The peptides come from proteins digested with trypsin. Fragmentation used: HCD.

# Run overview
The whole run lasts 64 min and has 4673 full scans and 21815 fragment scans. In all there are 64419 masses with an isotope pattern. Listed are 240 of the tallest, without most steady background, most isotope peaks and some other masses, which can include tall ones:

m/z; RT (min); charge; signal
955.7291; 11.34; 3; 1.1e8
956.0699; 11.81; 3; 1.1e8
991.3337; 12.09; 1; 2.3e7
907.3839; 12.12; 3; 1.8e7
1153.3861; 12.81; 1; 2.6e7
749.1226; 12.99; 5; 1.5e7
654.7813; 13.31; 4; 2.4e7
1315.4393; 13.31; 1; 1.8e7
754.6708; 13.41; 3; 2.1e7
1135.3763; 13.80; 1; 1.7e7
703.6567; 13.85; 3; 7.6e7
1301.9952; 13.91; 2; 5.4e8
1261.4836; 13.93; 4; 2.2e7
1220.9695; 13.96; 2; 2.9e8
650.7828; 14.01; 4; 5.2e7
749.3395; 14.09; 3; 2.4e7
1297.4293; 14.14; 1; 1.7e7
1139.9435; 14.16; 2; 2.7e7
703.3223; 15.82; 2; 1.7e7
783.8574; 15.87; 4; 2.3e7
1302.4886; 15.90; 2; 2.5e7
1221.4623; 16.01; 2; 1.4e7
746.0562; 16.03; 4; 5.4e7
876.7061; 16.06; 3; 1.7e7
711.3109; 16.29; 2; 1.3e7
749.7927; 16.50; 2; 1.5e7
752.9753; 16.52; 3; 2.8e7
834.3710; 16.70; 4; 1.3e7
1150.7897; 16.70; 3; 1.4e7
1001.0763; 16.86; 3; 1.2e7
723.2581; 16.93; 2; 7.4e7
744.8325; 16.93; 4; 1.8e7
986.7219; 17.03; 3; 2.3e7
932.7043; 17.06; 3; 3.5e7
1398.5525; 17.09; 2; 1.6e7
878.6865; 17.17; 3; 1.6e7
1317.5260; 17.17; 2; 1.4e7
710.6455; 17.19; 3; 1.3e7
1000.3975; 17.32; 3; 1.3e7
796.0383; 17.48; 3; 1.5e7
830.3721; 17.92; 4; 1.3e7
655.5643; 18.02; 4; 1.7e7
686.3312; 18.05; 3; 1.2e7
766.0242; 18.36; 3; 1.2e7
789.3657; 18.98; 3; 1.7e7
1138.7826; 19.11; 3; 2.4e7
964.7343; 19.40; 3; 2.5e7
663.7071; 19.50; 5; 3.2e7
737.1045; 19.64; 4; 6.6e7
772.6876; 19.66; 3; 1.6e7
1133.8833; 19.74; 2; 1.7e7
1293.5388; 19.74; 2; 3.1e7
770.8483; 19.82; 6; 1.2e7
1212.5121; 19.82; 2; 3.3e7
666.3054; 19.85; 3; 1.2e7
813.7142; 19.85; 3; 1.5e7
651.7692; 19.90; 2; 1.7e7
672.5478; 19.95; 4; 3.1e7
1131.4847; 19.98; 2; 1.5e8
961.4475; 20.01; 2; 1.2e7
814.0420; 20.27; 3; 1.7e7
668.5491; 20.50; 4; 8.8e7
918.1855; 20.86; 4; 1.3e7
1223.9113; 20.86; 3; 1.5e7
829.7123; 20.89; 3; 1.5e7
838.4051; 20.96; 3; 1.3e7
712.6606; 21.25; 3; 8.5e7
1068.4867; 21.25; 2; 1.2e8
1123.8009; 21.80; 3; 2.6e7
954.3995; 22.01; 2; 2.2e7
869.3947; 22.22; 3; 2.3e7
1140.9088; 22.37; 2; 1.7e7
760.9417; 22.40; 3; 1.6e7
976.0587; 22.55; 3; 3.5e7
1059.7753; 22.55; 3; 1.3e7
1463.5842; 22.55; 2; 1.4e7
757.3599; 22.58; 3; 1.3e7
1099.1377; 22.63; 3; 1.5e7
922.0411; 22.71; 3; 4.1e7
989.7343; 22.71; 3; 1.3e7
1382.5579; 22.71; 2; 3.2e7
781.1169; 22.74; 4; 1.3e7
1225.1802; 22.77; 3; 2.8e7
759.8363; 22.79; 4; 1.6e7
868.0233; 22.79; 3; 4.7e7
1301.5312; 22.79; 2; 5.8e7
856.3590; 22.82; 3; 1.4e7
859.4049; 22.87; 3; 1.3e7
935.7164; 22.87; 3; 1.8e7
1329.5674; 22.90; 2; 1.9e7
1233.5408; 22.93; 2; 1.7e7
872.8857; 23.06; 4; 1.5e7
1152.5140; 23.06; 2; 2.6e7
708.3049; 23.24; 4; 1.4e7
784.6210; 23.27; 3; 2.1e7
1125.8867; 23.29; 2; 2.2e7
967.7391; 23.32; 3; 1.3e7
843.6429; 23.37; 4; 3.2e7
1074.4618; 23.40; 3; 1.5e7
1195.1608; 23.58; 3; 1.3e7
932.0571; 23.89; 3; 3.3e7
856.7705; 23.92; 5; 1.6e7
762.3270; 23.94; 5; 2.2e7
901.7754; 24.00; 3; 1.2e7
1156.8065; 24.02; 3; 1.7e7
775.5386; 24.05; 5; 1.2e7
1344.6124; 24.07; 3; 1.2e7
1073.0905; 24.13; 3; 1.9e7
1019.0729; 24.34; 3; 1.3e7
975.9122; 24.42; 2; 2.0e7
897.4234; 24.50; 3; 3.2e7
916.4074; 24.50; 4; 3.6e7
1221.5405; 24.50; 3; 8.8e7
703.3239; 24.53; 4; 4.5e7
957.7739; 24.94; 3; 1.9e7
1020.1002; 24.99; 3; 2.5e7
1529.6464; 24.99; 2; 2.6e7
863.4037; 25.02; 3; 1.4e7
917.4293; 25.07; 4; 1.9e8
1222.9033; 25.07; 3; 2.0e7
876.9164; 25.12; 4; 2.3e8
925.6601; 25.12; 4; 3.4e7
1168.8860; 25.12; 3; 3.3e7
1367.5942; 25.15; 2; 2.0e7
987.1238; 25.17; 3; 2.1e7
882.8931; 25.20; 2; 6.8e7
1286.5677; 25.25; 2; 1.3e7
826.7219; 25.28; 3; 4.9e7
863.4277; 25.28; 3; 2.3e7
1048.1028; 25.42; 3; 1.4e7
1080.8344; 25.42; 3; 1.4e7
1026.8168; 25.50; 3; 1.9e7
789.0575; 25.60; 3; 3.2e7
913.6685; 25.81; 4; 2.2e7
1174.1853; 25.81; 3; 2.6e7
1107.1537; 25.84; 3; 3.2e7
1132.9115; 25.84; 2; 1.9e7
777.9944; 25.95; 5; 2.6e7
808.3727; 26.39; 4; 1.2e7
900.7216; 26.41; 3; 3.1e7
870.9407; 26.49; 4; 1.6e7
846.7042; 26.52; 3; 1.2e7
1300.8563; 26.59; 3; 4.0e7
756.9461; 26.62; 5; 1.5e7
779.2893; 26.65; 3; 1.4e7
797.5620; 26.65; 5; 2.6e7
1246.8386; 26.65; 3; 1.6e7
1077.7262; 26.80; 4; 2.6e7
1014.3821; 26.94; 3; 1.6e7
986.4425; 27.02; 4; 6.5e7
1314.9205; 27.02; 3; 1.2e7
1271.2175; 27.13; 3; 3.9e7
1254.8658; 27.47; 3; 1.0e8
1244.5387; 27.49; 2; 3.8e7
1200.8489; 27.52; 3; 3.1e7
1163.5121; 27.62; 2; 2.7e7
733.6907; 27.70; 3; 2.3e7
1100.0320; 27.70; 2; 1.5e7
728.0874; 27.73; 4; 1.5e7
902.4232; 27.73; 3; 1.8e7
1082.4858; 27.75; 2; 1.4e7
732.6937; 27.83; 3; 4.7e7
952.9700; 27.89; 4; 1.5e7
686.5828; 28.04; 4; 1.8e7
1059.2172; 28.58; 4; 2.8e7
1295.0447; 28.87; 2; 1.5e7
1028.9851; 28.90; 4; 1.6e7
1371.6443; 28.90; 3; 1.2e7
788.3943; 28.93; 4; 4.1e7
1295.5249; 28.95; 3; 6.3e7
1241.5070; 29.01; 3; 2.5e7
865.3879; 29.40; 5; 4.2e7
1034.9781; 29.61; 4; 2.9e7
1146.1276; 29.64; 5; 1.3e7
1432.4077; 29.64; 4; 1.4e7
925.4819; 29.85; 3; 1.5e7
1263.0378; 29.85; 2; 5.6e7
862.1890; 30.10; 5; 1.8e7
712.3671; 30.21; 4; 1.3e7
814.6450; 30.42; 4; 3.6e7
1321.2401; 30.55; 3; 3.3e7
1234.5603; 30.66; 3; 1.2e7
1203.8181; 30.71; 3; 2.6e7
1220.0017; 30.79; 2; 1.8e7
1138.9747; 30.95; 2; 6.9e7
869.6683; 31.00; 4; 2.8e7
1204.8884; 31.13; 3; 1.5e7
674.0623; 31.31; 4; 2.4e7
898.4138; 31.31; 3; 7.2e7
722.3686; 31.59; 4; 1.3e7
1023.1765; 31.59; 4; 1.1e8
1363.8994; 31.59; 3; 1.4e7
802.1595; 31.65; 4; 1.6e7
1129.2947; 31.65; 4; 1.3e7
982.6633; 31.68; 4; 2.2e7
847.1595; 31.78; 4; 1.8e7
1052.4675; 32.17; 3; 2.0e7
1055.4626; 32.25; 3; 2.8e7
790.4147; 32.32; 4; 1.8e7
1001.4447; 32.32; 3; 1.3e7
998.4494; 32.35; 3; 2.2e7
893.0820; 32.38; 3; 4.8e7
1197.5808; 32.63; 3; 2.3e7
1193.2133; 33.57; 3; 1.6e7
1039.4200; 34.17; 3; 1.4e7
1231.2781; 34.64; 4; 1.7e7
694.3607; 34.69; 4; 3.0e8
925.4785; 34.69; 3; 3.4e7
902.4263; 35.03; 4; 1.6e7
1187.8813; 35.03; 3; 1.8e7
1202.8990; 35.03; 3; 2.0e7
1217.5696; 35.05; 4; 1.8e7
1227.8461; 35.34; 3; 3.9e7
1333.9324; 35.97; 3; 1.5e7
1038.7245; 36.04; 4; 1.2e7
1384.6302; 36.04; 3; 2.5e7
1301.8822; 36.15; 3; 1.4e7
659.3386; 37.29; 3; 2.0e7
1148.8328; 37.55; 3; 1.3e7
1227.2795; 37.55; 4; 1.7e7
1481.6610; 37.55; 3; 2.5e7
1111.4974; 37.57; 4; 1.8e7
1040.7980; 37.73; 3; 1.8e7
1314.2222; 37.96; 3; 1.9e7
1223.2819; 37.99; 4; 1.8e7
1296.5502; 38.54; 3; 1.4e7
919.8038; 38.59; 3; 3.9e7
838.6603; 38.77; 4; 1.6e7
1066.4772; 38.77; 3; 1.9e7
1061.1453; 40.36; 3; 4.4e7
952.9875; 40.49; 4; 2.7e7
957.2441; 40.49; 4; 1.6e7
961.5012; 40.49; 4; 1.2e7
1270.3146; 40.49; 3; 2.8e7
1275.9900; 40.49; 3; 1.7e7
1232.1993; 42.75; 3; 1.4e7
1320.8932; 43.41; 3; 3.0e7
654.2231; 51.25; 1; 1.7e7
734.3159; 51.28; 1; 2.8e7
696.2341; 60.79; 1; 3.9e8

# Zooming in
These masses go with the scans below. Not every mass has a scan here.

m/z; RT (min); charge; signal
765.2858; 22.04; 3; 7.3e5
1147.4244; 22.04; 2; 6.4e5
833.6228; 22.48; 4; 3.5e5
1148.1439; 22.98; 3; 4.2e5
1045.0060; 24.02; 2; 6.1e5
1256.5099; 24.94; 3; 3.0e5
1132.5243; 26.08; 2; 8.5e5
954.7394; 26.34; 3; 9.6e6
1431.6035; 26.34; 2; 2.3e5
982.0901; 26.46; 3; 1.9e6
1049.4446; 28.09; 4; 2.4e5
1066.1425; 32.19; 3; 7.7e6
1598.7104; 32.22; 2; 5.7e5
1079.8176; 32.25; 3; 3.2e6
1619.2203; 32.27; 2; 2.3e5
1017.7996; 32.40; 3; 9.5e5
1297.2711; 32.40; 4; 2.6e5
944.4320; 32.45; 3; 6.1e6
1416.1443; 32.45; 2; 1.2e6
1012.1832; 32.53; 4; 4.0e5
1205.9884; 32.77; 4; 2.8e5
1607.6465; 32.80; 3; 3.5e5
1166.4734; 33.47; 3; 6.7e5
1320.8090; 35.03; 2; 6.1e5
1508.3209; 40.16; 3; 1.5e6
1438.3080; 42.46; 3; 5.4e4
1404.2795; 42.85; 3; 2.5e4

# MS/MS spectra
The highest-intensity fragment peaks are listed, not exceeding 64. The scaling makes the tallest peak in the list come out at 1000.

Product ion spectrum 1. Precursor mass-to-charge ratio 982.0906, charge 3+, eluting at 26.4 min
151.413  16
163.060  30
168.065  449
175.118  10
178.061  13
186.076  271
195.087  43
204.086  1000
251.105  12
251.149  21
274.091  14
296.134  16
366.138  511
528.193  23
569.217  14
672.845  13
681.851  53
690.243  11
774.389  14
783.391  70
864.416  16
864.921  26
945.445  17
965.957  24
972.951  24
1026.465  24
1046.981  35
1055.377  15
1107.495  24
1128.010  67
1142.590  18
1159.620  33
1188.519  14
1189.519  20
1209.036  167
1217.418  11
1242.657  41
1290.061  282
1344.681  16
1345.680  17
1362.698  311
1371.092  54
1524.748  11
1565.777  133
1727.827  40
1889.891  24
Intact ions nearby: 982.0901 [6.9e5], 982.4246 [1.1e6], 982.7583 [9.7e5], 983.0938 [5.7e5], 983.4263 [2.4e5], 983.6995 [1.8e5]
ID: GHTLTLN[Glycan:HexNAc4Hex6]FTR
Conf.: 0.90
Peak labels: 204.086 (HexNAc oxonium); 366.138 (HexHexNAc oxonium); 168.065 (HexNAc-2H2O oxonium); 1362.698 (Y1); 186.076 (HexNAc-H2O oxonium); 1565.777 (Y2); 783.391 (Y2^2); 681.851 (Y1^2); 195.087 (b2); 1727.827 (Y3); 1159.620 (Y0); 864.921 (Y3^2 13C); 1026.465 (Y5^2); 1889.891 (Y4); 528.193 (Hex2HexNAc oxonium); 945.445 (Y4^2); 296.134 (b3); 864.416 (Y3^2); 175.118 (y1)

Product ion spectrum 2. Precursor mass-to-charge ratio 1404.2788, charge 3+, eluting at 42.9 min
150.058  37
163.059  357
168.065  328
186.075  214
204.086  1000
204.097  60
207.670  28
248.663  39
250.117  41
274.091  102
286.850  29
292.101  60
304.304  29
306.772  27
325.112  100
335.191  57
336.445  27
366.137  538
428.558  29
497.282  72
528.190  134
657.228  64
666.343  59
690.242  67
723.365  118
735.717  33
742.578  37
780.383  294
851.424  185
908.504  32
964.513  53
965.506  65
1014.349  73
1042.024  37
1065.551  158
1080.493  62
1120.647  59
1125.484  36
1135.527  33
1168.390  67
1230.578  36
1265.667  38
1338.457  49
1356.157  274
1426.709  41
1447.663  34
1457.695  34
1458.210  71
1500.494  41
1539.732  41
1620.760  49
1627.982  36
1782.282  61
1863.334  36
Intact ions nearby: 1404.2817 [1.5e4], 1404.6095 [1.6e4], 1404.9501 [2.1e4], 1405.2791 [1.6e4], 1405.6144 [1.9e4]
ID: TFNYNFSALANTVTLAGGPSFTSK, glycosylated (about 1703 Da of glycan, composition uncertain)
Conf.: 0.90
Peak labels: 204.086 (HexNAc oxonium); 366.137 (HexHexNAc oxonium); 168.065 (HexNAc-2H2O oxonium); 780.383 (y8); 1356.157 (Y1^2); 186.075 (HexNAc-H2O oxonium); 851.424 (y9); 1065.551 (y11); 528.190 (Hex2HexNAc oxonium); 723.365 (y7); 666.343 (y6); 335.191 (y3); 964.513 (y10); 1265.667 (y13); 1457.695 (Y2^2)

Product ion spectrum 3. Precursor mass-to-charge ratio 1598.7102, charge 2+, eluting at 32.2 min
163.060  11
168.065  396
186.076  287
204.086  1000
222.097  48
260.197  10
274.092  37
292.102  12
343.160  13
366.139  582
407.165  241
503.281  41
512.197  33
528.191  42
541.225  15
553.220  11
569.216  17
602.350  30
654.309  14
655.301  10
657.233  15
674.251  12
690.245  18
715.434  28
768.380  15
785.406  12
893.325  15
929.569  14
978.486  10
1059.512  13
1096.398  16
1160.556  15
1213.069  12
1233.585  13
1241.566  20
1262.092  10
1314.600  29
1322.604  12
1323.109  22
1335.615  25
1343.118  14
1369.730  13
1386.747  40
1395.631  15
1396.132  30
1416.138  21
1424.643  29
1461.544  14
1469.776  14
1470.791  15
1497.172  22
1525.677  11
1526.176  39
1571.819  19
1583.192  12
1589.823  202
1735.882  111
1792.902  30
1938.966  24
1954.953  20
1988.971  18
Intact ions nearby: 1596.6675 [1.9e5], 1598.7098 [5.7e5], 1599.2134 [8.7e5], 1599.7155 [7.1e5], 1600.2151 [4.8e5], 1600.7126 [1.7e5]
ID: EVNDTLLVNELK, glycosylated (about 1810 Da of glycan, composition uncertain)
Conf.: 0.90
Peak labels: 204.086 (HexNAc oxonium); 366.139 (HexHexNAc oxonium); 168.065 (HexNAc-2H2O oxonium); 186.076 (HexNAc-H2O oxonium); 1589.823 (Y1); 1735.882 (Y1+Fuc); 528.191 (Hex2HexNAc oxonium); 503.281 (y4); 1386.747 (Y0); 512.197 (HexHexNAcFuc oxonium); 602.350 (y5); 1792.902 (Y2); 715.434 (y6); 1938.966 (Y2+Fuc); 1954.953 (Y3); 768.380 (b7-NH3); 541.225 (b5-H2O); 654.309 (b6-H2O); 929.569 (y8); 343.160 (b3); 785.406 (b7); 260.197 (y2)

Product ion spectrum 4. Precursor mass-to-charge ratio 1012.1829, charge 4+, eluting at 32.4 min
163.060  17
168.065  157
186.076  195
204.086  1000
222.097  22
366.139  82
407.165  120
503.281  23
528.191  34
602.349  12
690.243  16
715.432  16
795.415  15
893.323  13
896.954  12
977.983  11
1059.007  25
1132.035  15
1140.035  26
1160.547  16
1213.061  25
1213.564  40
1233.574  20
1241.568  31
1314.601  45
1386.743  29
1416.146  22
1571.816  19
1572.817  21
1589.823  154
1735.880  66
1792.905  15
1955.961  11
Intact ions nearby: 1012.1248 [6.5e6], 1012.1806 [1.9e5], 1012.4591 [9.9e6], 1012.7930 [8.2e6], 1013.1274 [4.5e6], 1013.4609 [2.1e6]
ID: EVNDTLLVNELK, glycosylated (about 2659 Da of glycan, composition uncertain)
Conf.: 0.90
Peak labels: 204.086 (HexNAc oxonium); 186.076 (HexNAc-H2O oxonium); 168.065 (HexNAc-2H2O oxonium); 1589.823 (Y1); 366.139 (HexHexNAc oxonium); 1735.880 (Y1+Fuc); 528.191 (Hex2HexNAc oxonium); 1386.743 (Y0); 1140.035 (Y5^2); 1059.007 (Y4^2); 503.281 (y4); 715.432 (y6); 1792.905 (Y2); 795.415 (Y1^2); 896.954 (Y2^2); 602.349 (y5); 977.983 (Y3^2)

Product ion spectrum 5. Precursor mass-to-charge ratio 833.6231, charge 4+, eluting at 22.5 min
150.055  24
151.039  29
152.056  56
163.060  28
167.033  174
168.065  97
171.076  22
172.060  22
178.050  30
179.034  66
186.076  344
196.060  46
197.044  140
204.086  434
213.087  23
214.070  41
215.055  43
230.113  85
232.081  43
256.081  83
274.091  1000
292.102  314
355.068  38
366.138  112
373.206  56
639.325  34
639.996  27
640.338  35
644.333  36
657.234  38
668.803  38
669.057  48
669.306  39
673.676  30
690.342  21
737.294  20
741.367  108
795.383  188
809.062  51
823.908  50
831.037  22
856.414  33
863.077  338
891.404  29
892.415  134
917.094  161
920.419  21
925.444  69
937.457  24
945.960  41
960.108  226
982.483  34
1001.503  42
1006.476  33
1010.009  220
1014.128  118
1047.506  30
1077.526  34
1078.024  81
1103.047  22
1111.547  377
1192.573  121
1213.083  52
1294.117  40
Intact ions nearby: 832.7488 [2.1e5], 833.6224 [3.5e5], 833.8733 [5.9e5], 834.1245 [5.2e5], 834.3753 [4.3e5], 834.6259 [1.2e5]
ID: unassigned

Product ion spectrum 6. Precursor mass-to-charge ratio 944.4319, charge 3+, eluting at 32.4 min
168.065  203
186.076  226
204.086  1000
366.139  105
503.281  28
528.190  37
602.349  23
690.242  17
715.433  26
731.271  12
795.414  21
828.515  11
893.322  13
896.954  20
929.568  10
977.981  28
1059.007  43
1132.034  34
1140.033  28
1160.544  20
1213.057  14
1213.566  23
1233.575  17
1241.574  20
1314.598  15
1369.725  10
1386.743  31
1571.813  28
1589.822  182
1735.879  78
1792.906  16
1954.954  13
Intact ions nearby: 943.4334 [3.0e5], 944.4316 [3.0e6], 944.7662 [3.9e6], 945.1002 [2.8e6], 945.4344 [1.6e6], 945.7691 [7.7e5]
ID: EVN[Glycan:HexNAc4Hex3Fuc1]DTLLVNELK
Conf.: 0.90
Peak labels: 204.086 (HexNAc oxonium); 186.076 (HexNAc-H2O oxonium); 168.065 (HexNAc-2H2O oxonium); 1589.822 (Y1); 366.139 (HexHexNAc oxonium); 1735.879 (Y1+Fuc); 1059.007 (Y4^2); 528.190 (Hex2HexNAc oxonium); 1386.743 (Y0); 977.981 (Y3^2); 1140.033 (Y5^2); 503.281 (y4); 715.433 (y6); 602.349 (y5); 795.414 (Y1^2); 896.954 (Y2^2); 1792.906 (Y2); 1954.954 (Y3); 828.515 (y7); 929.568 (y8)

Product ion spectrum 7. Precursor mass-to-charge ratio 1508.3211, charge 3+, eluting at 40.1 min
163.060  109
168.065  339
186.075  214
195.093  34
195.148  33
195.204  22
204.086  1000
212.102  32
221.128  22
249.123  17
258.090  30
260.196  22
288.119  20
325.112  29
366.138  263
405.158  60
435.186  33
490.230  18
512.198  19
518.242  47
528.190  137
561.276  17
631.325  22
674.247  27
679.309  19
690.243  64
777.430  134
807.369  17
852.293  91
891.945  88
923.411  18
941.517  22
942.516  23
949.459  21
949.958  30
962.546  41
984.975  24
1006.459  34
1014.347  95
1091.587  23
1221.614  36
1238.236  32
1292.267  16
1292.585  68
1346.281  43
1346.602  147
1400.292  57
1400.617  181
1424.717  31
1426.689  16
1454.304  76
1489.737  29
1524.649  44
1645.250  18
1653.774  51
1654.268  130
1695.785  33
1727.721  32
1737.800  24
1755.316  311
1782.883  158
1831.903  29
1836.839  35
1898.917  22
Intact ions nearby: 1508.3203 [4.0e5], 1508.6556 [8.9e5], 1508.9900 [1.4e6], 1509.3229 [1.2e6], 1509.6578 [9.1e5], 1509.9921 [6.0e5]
ID: FTADMLQNC[Carbamidomethyl]SGLADPNFGFEEGKPC[Carbamidomethyl]FIIK carrying about 1216 Da of N-glycan of unsettled composition
Conf.: 0.90
Peak labels: 204.086 (HexNAc oxonium); 168.065 (HexNAc-2H2O oxonium); 1755.316 (Y1^2); 366.138 (HexHexNAc oxonium); 186.075 (HexNAc-H2O oxonium); 1400.617 (Y5^3 13C); 1782.883 (y15); 528.190 (Hex2HexNAc oxonium); 777.430 (y6); 1654.268 (Y0^2 13C); 891.945 (y15^2); 405.158 (internal PC[Carbamidomethyl]F); 1400.292 (Y5^3); 1653.774 (Y0^2); 518.242 (internal PC[Carbamidomethyl]FI); 1524.649 (b14); 962.546 (y8); 435.186 (b4); 212.102 (internal PN); 1238.236 (Y2^3); 1424.717 (y12); 258.090 (internal PC[Carbamidomethyl]); 949.958 (y16^2 13C); 984.975 (y17^2); 1091.587 (y9); 221.128 (a2); 260.196 (y2); 631.325 (internal PC[Carbamidomethyl]FII); 949.459 (y16^2); 288.119 (internal TAD); 679.309 (b6); 249.123 (b2); 807.369 (b7)

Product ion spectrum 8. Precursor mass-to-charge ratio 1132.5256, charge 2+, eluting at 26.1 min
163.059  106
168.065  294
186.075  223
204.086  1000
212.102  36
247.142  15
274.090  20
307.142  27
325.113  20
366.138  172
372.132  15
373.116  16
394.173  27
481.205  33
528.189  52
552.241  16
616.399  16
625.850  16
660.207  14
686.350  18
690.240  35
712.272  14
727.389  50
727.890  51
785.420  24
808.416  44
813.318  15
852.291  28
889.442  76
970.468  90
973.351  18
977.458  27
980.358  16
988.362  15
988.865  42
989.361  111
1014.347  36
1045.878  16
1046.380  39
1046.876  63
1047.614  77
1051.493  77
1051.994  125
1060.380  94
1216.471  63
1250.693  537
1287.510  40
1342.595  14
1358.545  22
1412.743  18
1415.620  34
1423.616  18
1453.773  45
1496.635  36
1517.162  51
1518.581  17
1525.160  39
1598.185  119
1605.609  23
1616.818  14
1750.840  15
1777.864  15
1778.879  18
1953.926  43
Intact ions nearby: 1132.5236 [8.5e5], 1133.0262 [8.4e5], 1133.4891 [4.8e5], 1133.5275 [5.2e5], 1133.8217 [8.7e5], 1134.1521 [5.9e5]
ID: VFAN[Glycan:HexNAc2Hex5]GTLVVK
Conf.: 0.90
Peak labels: 204.086 (HexNAc oxonium); 1250.693 (Y1); 168.065 (HexNAc-2H2O oxonium); 186.075 (HexNAc-H2O oxonium); 366.138 (HexHexNAc oxonium); 970.468 (Y5^2); 1047.614 (Y0); 889.442 (Y4^2); 528.189 (Hex2HexNAc oxonium); 727.890 (Y2^2 13C); 727.389 (Y2^2); 1453.773 (Y2); 808.416 (Y3^2); 785.420 (b8-NH3); 686.350 (b7-NH3); 1778.879 (Y4 13C); 625.850 (Y1^2); 616.399 (y6); 1777.864 (Y4); 247.142 (b2)

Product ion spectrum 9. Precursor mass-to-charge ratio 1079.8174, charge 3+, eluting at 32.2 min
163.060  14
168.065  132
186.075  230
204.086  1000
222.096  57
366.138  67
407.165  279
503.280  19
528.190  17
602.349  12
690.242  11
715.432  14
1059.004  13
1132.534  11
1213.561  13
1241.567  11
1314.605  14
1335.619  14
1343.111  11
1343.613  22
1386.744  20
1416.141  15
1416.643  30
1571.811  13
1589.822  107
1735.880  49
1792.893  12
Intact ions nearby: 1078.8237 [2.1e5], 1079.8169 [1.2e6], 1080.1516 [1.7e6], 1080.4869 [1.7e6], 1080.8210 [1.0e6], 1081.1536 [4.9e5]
ID: EVN[Glycan:HexNAc6Hex3Fuc1]DTLLVNELK
Conf.: 0.90
Peak labels: 204.086 (HexNAc oxonium); 186.075 (HexNAc-H2O oxonium); 168.065 (HexNAc-2H2O oxonium); 1589.822 (Y1); 366.138 (HexHexNAc oxonium); 1735.880 (Y1+Fuc); 1386.744 (Y0); 503.280 (y4); 528.190 (Hex2HexNAc oxonium); 715.432 (y6); 1059.004 (Y4^2); 602.349 (y5); 1792.893 (Y2)

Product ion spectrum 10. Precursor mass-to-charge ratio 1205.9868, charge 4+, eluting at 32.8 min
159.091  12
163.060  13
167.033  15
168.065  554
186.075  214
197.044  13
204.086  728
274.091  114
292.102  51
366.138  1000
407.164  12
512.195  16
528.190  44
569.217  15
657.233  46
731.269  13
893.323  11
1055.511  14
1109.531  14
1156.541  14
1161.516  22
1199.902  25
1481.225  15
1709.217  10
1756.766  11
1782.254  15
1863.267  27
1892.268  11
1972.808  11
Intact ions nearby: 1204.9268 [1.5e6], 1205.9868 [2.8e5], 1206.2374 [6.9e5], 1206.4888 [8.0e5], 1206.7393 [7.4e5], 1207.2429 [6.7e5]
ID: no reliable match

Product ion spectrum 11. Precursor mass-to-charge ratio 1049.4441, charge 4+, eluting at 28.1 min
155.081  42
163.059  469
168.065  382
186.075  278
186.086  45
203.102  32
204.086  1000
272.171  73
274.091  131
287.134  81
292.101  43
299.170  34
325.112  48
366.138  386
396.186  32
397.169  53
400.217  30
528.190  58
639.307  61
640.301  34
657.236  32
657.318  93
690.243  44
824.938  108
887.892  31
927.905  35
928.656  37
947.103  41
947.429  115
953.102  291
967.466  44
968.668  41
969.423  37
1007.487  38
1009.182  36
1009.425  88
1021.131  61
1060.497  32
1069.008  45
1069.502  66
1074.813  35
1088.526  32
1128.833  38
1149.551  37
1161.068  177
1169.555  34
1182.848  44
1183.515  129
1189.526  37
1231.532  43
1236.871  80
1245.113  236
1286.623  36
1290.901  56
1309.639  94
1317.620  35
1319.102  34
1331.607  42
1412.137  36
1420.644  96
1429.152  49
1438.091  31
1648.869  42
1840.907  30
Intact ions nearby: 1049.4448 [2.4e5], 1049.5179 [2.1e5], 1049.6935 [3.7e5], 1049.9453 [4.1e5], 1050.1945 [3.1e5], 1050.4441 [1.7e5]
ID: not identified

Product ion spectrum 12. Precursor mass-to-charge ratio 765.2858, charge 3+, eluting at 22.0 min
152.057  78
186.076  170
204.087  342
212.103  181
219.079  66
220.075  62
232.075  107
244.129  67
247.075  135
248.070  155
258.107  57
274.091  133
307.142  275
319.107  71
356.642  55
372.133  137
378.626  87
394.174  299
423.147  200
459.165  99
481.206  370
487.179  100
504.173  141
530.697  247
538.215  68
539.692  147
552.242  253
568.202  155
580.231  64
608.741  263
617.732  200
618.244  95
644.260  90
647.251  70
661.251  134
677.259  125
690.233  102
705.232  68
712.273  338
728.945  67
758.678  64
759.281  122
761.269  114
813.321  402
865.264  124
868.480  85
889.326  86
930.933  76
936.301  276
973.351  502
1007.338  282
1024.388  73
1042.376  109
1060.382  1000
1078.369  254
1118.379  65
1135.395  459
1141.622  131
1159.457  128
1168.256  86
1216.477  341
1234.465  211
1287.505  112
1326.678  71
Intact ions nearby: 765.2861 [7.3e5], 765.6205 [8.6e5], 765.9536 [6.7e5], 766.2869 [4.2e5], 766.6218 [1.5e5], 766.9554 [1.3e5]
ID: MDPNC[Carbamidomethyl]SC[Carbamidomethyl]AAAGVSC[Carbamidomethyl]TC[Carbamidomethyl]ASSC[Carbamidomethyl]K
Conf.: 0.99
Peak labels: 1060.382 (y9); 973.351 (y8); 1135.395 (b11); 813.321 (y7); 481.206 (y4); 1216.477 (y11); 712.273 (y6); 394.174 (y3); 1007.338 (b9); 936.301 (b8); 307.142 (y2); 608.741 (y11^2); 1078.369 (b10); 552.242 (y5); 530.697 (y9^2); 1234.465 (b12); 212.103 (internal PN); 248.070 (internal C[Carbamidomethyl]S); 372.133 (internal PNC[Carbamidomethyl]); 247.075 (b2); 1159.457 (y10); 865.264 (b7); 759.281 (precursor-H2O^3); 1287.505 (y12); 1042.376 (y9-H2O); 232.075 (internal C[Carbamidomethyl]A); 690.233 (internal PNC[Carbamidomethyl]SC[Carbamidomethyl]A); 487.179 (y8^2); 459.165 (internal PNC[Carbamidomethyl]S); 644.260 (y12^2); 1024.388 (y19^2); 319.107 (internal SC[Carbamidomethyl]A); 705.232 (b6); 244.129 (internal GVS); 219.079 (a2); 1118.379 (b11-NH3); 580.231 (y10^2); 220.075 (internal C[Carbamidomethyl]S-CO); 356.642 (y6^2)

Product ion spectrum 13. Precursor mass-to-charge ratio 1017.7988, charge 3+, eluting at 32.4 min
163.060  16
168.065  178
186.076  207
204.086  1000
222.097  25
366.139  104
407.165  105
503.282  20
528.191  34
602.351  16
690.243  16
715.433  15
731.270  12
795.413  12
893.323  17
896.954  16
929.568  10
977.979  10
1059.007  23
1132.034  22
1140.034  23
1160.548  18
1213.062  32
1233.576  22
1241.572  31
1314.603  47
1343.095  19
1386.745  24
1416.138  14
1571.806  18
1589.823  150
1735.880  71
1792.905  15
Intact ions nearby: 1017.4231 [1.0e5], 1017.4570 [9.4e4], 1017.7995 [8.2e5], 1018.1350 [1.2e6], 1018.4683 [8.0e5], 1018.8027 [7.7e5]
ID: EVNDTLLVNELK carrying about 1664 Da of N-glycan of unsettled composition, taking the precursor as the M+1 isotope peak
Conf.: 0.90
Peak labels: 204.086 (HexNAc oxonium); 186.076 (HexNAc-H2O oxonium); 168.065 (HexNAc-2H2O oxonium); 1589.823 (Y1); 366.139 (HexHexNAc oxonium); 528.191 (Hex2HexNAc oxonium); 1386.745 (Y0); 1140.034 (Y5^2); 1059.007 (Y4^2); 503.282 (y4); 896.954 (Y2^2); 602.351 (y5); 715.433 (y6); 1792.905 (Y2); 795.413 (Y1^2); 977.979 (Y3^2); 929.568 (y8)

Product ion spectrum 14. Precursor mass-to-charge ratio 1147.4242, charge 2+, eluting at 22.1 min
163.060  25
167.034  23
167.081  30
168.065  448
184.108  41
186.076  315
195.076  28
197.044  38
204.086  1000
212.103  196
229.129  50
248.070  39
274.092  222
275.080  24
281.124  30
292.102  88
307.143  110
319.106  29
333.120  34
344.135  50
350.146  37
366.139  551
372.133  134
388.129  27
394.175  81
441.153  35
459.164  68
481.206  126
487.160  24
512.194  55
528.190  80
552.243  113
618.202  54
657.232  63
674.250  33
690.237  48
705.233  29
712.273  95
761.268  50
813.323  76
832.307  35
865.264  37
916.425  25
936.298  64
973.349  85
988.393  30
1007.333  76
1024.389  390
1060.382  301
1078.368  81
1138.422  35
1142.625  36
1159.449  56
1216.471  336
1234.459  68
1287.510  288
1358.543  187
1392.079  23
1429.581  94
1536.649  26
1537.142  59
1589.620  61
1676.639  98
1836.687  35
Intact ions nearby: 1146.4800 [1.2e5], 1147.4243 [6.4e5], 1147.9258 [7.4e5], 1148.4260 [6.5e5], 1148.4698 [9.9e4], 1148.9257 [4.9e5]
The same neutral mass as scan 12, in a different charge state and at about the same time. Recurring here: that scan's y6, y7, y8, y9, y10, y11, y12 and y19^2.
ID: MDPNC[Carbamidomethyl]SC[Carbamidomethyl]AAAGVSC[Carbamidomethyl]TC[Carbamidomethyl]ASSC[Carbamidomethyl]K
Conf.: 0.99
Peak labels: 1024.389 (y19^2); 1216.471 (y11); 1060.382 (y9); 1287.510 (y12); 212.103 (internal PN); 1358.543 (y13); 372.133 (internal PNC[Carbamidomethyl]); 481.206 (y4); 552.243 (y5); 307.143 (y2); 1676.639 (y16); 712.273 (y6); 1429.581 (y14); 973.349 (y8); 394.175 (y3); 1078.368 (b10); 1007.333 (b9); 813.323 (y7); 1234.459 (b12); 459.164 (internal PNC[Carbamidomethyl]S); 936.298 (b8); 1589.620 (y15); 1159.449 (y10); 618.202 (b5); 184.108 (internal PN-CO); 248.070 (internal C[Carbamidomethyl]S); 865.264 (b7); 1138.422 (precursor-H2O^2); 1836.687 (y17); 333.120 (internal TC[Carbamidomethyl]A); 319.106 (internal SC[Carbamidomethyl]A); 705.233 (b6); 275.080 (internal NC[Carbamidomethyl]); 487.160 (internal DPNC[Carbamidomethyl])

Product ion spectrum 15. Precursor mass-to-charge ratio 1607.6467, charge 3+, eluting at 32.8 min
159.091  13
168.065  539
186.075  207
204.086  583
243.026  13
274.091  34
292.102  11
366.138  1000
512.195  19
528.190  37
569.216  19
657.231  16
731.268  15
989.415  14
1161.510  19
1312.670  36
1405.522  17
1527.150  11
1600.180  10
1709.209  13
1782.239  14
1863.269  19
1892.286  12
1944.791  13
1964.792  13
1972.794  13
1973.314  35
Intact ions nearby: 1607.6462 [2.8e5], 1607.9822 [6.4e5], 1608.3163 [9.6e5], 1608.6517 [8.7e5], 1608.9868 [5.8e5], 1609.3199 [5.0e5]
ID: unidentified

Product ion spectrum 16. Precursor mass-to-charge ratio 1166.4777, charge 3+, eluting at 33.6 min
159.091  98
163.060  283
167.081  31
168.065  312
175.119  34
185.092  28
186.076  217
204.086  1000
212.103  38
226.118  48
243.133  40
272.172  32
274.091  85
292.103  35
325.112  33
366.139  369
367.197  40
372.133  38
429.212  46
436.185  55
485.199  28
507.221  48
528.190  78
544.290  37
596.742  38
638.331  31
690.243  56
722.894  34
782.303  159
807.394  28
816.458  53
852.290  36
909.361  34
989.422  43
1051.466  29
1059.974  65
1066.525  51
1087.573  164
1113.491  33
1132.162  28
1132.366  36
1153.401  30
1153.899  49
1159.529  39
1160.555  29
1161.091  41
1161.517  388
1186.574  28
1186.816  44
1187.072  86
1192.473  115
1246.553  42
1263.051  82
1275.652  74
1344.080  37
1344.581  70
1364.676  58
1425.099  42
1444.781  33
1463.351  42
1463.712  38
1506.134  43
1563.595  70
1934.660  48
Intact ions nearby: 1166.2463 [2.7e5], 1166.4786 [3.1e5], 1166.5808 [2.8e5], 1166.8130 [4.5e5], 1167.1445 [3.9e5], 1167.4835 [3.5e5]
ID: LEWLGNC[Carbamidomethyl]SGLNDETYGYK with an N-glycan of about 1378 Da, composition not settled
Conf.: 0.90
Peak labels: 204.086 (HexNAc oxonium); 1161.517 (Y1^2); 366.139 (HexHexNAc oxonium); 168.065 (HexNAc-2H2O oxonium); 186.076 (HexNAc-H2O oxonium); 159.091 (imm W); 1263.051 (Y2^2); 528.190 (Hex2HexNAc oxonium); 1344.581 (Y3^2 13C); 1059.974 (Y0^2); 429.212 (b3); 1506.134 (Y5^2); 989.422 (y8); 1425.099 (Y4^2); 1246.553 (y11); 243.133 (b2); 367.197 (y3); 1159.529 (y10); 1344.080 (Y3^2); 1113.491 (b10-NH3); 485.199 (internal TYGY)

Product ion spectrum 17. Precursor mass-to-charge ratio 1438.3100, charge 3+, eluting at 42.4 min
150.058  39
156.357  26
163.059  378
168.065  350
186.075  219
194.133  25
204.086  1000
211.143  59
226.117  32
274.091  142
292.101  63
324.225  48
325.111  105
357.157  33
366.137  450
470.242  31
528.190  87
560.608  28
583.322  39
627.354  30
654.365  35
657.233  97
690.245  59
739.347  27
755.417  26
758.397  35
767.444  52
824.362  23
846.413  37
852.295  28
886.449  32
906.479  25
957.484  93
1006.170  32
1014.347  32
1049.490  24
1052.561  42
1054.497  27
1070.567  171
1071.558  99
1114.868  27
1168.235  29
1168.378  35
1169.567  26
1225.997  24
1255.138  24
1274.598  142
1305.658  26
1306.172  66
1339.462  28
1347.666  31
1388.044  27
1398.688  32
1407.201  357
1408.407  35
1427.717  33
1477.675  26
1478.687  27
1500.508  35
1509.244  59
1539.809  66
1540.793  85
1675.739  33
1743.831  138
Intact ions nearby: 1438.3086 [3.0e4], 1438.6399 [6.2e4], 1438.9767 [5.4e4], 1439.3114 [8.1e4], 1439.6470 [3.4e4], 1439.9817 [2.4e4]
ID: MATPLLMQALPMGALPQGPMQNATK carrying about 1703 Da of N-glycan of unsettled composition
Conf.: 0.90
Peak labels: 204.086 (HexNAc oxonium); 366.137 (HexHexNAc oxonium); 1407.201 (Y1^2); 168.065 (HexNAc-2H2O oxonium); 186.075 (HexNAc-H2O oxonium); 1070.567 (b10); 957.484 (b9); 528.190 (Hex2HexNAc oxonium); 1539.809 (b15); 211.143 (internal PL); 324.225 (internal PLL); 1052.561 (b10-H2O); 583.322 (internal PLLMQ); 846.413 (y8); 758.397 (b7); 654.365 (internal PLLMQA); 357.157 (internal PMQ); 886.449 (b8); 1006.170 (Y2^3); 226.117 (internal PQ); 470.242 (internal PMGAL); 627.354 (b6); 1054.497 (y10-NH3); 1305.658 (Y0^2)

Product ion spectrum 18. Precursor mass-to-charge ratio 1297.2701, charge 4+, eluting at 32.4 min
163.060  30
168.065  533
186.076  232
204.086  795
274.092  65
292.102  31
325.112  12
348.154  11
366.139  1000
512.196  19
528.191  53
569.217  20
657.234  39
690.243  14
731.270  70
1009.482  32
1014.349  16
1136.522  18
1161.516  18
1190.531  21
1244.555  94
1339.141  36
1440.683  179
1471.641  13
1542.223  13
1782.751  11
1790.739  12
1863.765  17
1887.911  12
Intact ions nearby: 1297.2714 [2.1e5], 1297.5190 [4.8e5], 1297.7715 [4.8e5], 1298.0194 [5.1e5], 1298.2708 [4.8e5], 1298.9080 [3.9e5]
ID: no peptide assigned

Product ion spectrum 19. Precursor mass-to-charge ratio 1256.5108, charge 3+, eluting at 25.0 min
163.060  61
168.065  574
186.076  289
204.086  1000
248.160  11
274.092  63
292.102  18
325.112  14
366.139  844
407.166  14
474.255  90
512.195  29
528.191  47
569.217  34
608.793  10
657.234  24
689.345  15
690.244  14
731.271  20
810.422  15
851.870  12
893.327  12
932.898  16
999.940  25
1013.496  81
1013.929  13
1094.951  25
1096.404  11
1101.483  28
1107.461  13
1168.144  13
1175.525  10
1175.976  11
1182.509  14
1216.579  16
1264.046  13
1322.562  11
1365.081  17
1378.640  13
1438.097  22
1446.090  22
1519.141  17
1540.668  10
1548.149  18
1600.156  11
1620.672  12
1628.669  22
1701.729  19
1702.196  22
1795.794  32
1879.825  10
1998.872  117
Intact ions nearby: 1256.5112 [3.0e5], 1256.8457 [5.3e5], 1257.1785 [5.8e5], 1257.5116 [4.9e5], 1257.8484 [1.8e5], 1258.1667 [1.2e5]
ID: DLDTDFTNNASQPETK carrying about 1972 Da of N-glycan of unsettled composition
Conf.: 0.90
Peak labels: 204.086 (HexNAc oxonium); 366.139 (HexHexNAc oxonium); 168.065 (HexNAc-2H2O oxonium); 186.076 (HexNAc-H2O oxonium); 1998.872 (Y1); 474.255 (y4); 528.191 (Hex2HexNAc oxonium); 1795.794 (Y0); 512.195 (HexHexNAcFuc oxonium); 1101.483 (Y2^2); 999.940 (Y1^2); 689.345 (y6); 1182.509 (Y3^2); 1107.461 (b10); 1322.562 (b12); 248.160 (y2)

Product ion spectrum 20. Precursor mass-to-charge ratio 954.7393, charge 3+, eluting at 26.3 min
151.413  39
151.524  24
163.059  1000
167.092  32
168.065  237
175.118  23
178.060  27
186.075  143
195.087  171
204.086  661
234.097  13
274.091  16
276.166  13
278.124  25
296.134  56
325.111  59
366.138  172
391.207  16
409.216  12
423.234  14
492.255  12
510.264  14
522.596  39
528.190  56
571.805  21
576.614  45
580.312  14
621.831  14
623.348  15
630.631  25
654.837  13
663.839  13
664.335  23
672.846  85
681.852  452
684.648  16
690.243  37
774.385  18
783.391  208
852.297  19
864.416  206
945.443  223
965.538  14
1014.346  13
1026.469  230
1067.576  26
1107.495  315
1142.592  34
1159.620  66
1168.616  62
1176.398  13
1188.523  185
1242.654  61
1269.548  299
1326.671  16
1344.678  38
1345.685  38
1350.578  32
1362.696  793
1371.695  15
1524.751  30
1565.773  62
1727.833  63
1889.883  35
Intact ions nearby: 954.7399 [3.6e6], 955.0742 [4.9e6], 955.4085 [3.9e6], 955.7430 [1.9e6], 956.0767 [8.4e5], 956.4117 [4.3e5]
ID: GHTLTLN[Glycan:HexNAc2Hex8]FTR
Conf.: 0.90
Peak labels: 1362.696 (Y1); 204.086 (HexNAc oxonium); 681.852 (Y1^2); 168.065 (HexNAc-2H2O oxonium); 1026.469 (Y5^2); 945.443 (Y4^2); 783.391 (Y2^2); 864.416 (Y3^2); 366.138 (HexHexNAc oxonium); 195.087 (b2); 186.075 (HexNAc-H2O oxonium); 1159.620 (Y0); 1727.833 (Y3); 1565.773 (Y2); 296.134 (b3); 528.190 (Hex2HexNAc oxonium); 576.614 (Y3^3); 522.596 (Y2^3); 1889.883 (Y4); 167.092 (a2); 630.631 (Y4^3); 278.124 (b3-H2O); 175.118 (y1); 684.648 (Y5^3); 391.207 (b4-H2O); 623.348 (b6); 580.312 (Y0^2); 965.538 (y8); 510.264 (b5); 423.234 (y3); 276.166 (y2); 492.255 (b5-H2O); 409.216 (b4)

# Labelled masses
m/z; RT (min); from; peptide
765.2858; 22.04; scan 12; MDPNC[Carbamidomethyl]SC[Carbamidomethyl]AAAGVSC[Carbamidomethyl]TC[Carbamidomethyl]ASSC[Carbamidomethyl]K
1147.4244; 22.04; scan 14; MDPNC[Carbamidomethyl]SC[Carbamidomethyl]AAAGVSC[Carbamidomethyl]TC[Carbamidomethyl]ASSC[Carbamidomethyl]K
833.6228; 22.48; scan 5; unknown
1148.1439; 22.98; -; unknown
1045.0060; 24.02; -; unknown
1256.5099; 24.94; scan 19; DLDTDFTNNASQPETK with an N-glycan of about 1972 Da, composition not settled
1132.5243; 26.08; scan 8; VFAN[Glycan:HexNAc2Hex5]GTLVVK
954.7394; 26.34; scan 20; GHTLTLN[Glycan:HexNAc2Hex8]FTR
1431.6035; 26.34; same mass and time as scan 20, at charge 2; GHTLTLN[Glycan:HexNAc2Hex8]FTR
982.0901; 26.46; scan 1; GHTLTLN[Glycan:HexNAc4Hex6]FTR
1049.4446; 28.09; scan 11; unknown
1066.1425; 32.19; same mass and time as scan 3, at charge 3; EVNDTLLVNELK plus an N-glycan near 1810 Da; its composition is open
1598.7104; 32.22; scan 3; EVNDTLLVNELK with an N-glycan of about 1810 Da, composition not settled
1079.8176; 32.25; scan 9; EVN[Glycan:HexNAc6Hex3Fuc1]DTLLVNELK
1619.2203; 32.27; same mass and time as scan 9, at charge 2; EVN[Glycan:HexNAc6Hex3Fuc1]DTLLVNELK
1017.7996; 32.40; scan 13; EVNDTLLVNELK with an N-glycan of about 1664 Da, composition not settled, taking the precursor as the M+1 isotope peak
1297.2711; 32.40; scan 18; unknown
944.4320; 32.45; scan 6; EVN[Glycan:HexNAc4Hex3Fuc1]DTLLVNELK
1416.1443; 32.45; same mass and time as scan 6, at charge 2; EVN[Glycan:HexNAc4Hex3Fuc1]DTLLVNELK
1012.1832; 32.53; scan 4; EVNDTLLVNELK carrying about 2659 Da of N-glycan of unsettled composition
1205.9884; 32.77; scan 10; unknown
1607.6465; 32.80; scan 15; unknown
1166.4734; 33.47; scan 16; LEWLGNC[Carbamidomethyl]SGLNDETYGYK carrying about 1378 Da of N-glycan of unsettled composition
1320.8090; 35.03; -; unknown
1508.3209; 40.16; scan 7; FTADMLQNC[Carbamidomethyl]SGLADPNFGFEEGKPC[Carbamidomethyl]FIIK, glycosylated (about 1216 Da of glycan, composition uncertain)
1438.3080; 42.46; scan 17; MATPLLMQALPMGALPQGPMQNATK with an N-glycan of about 1703 Da, composition not settled
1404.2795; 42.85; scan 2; TFNYNFSALANTVTLAGGPSFTSK plus an N-glycan near 1703 Da; its composition is open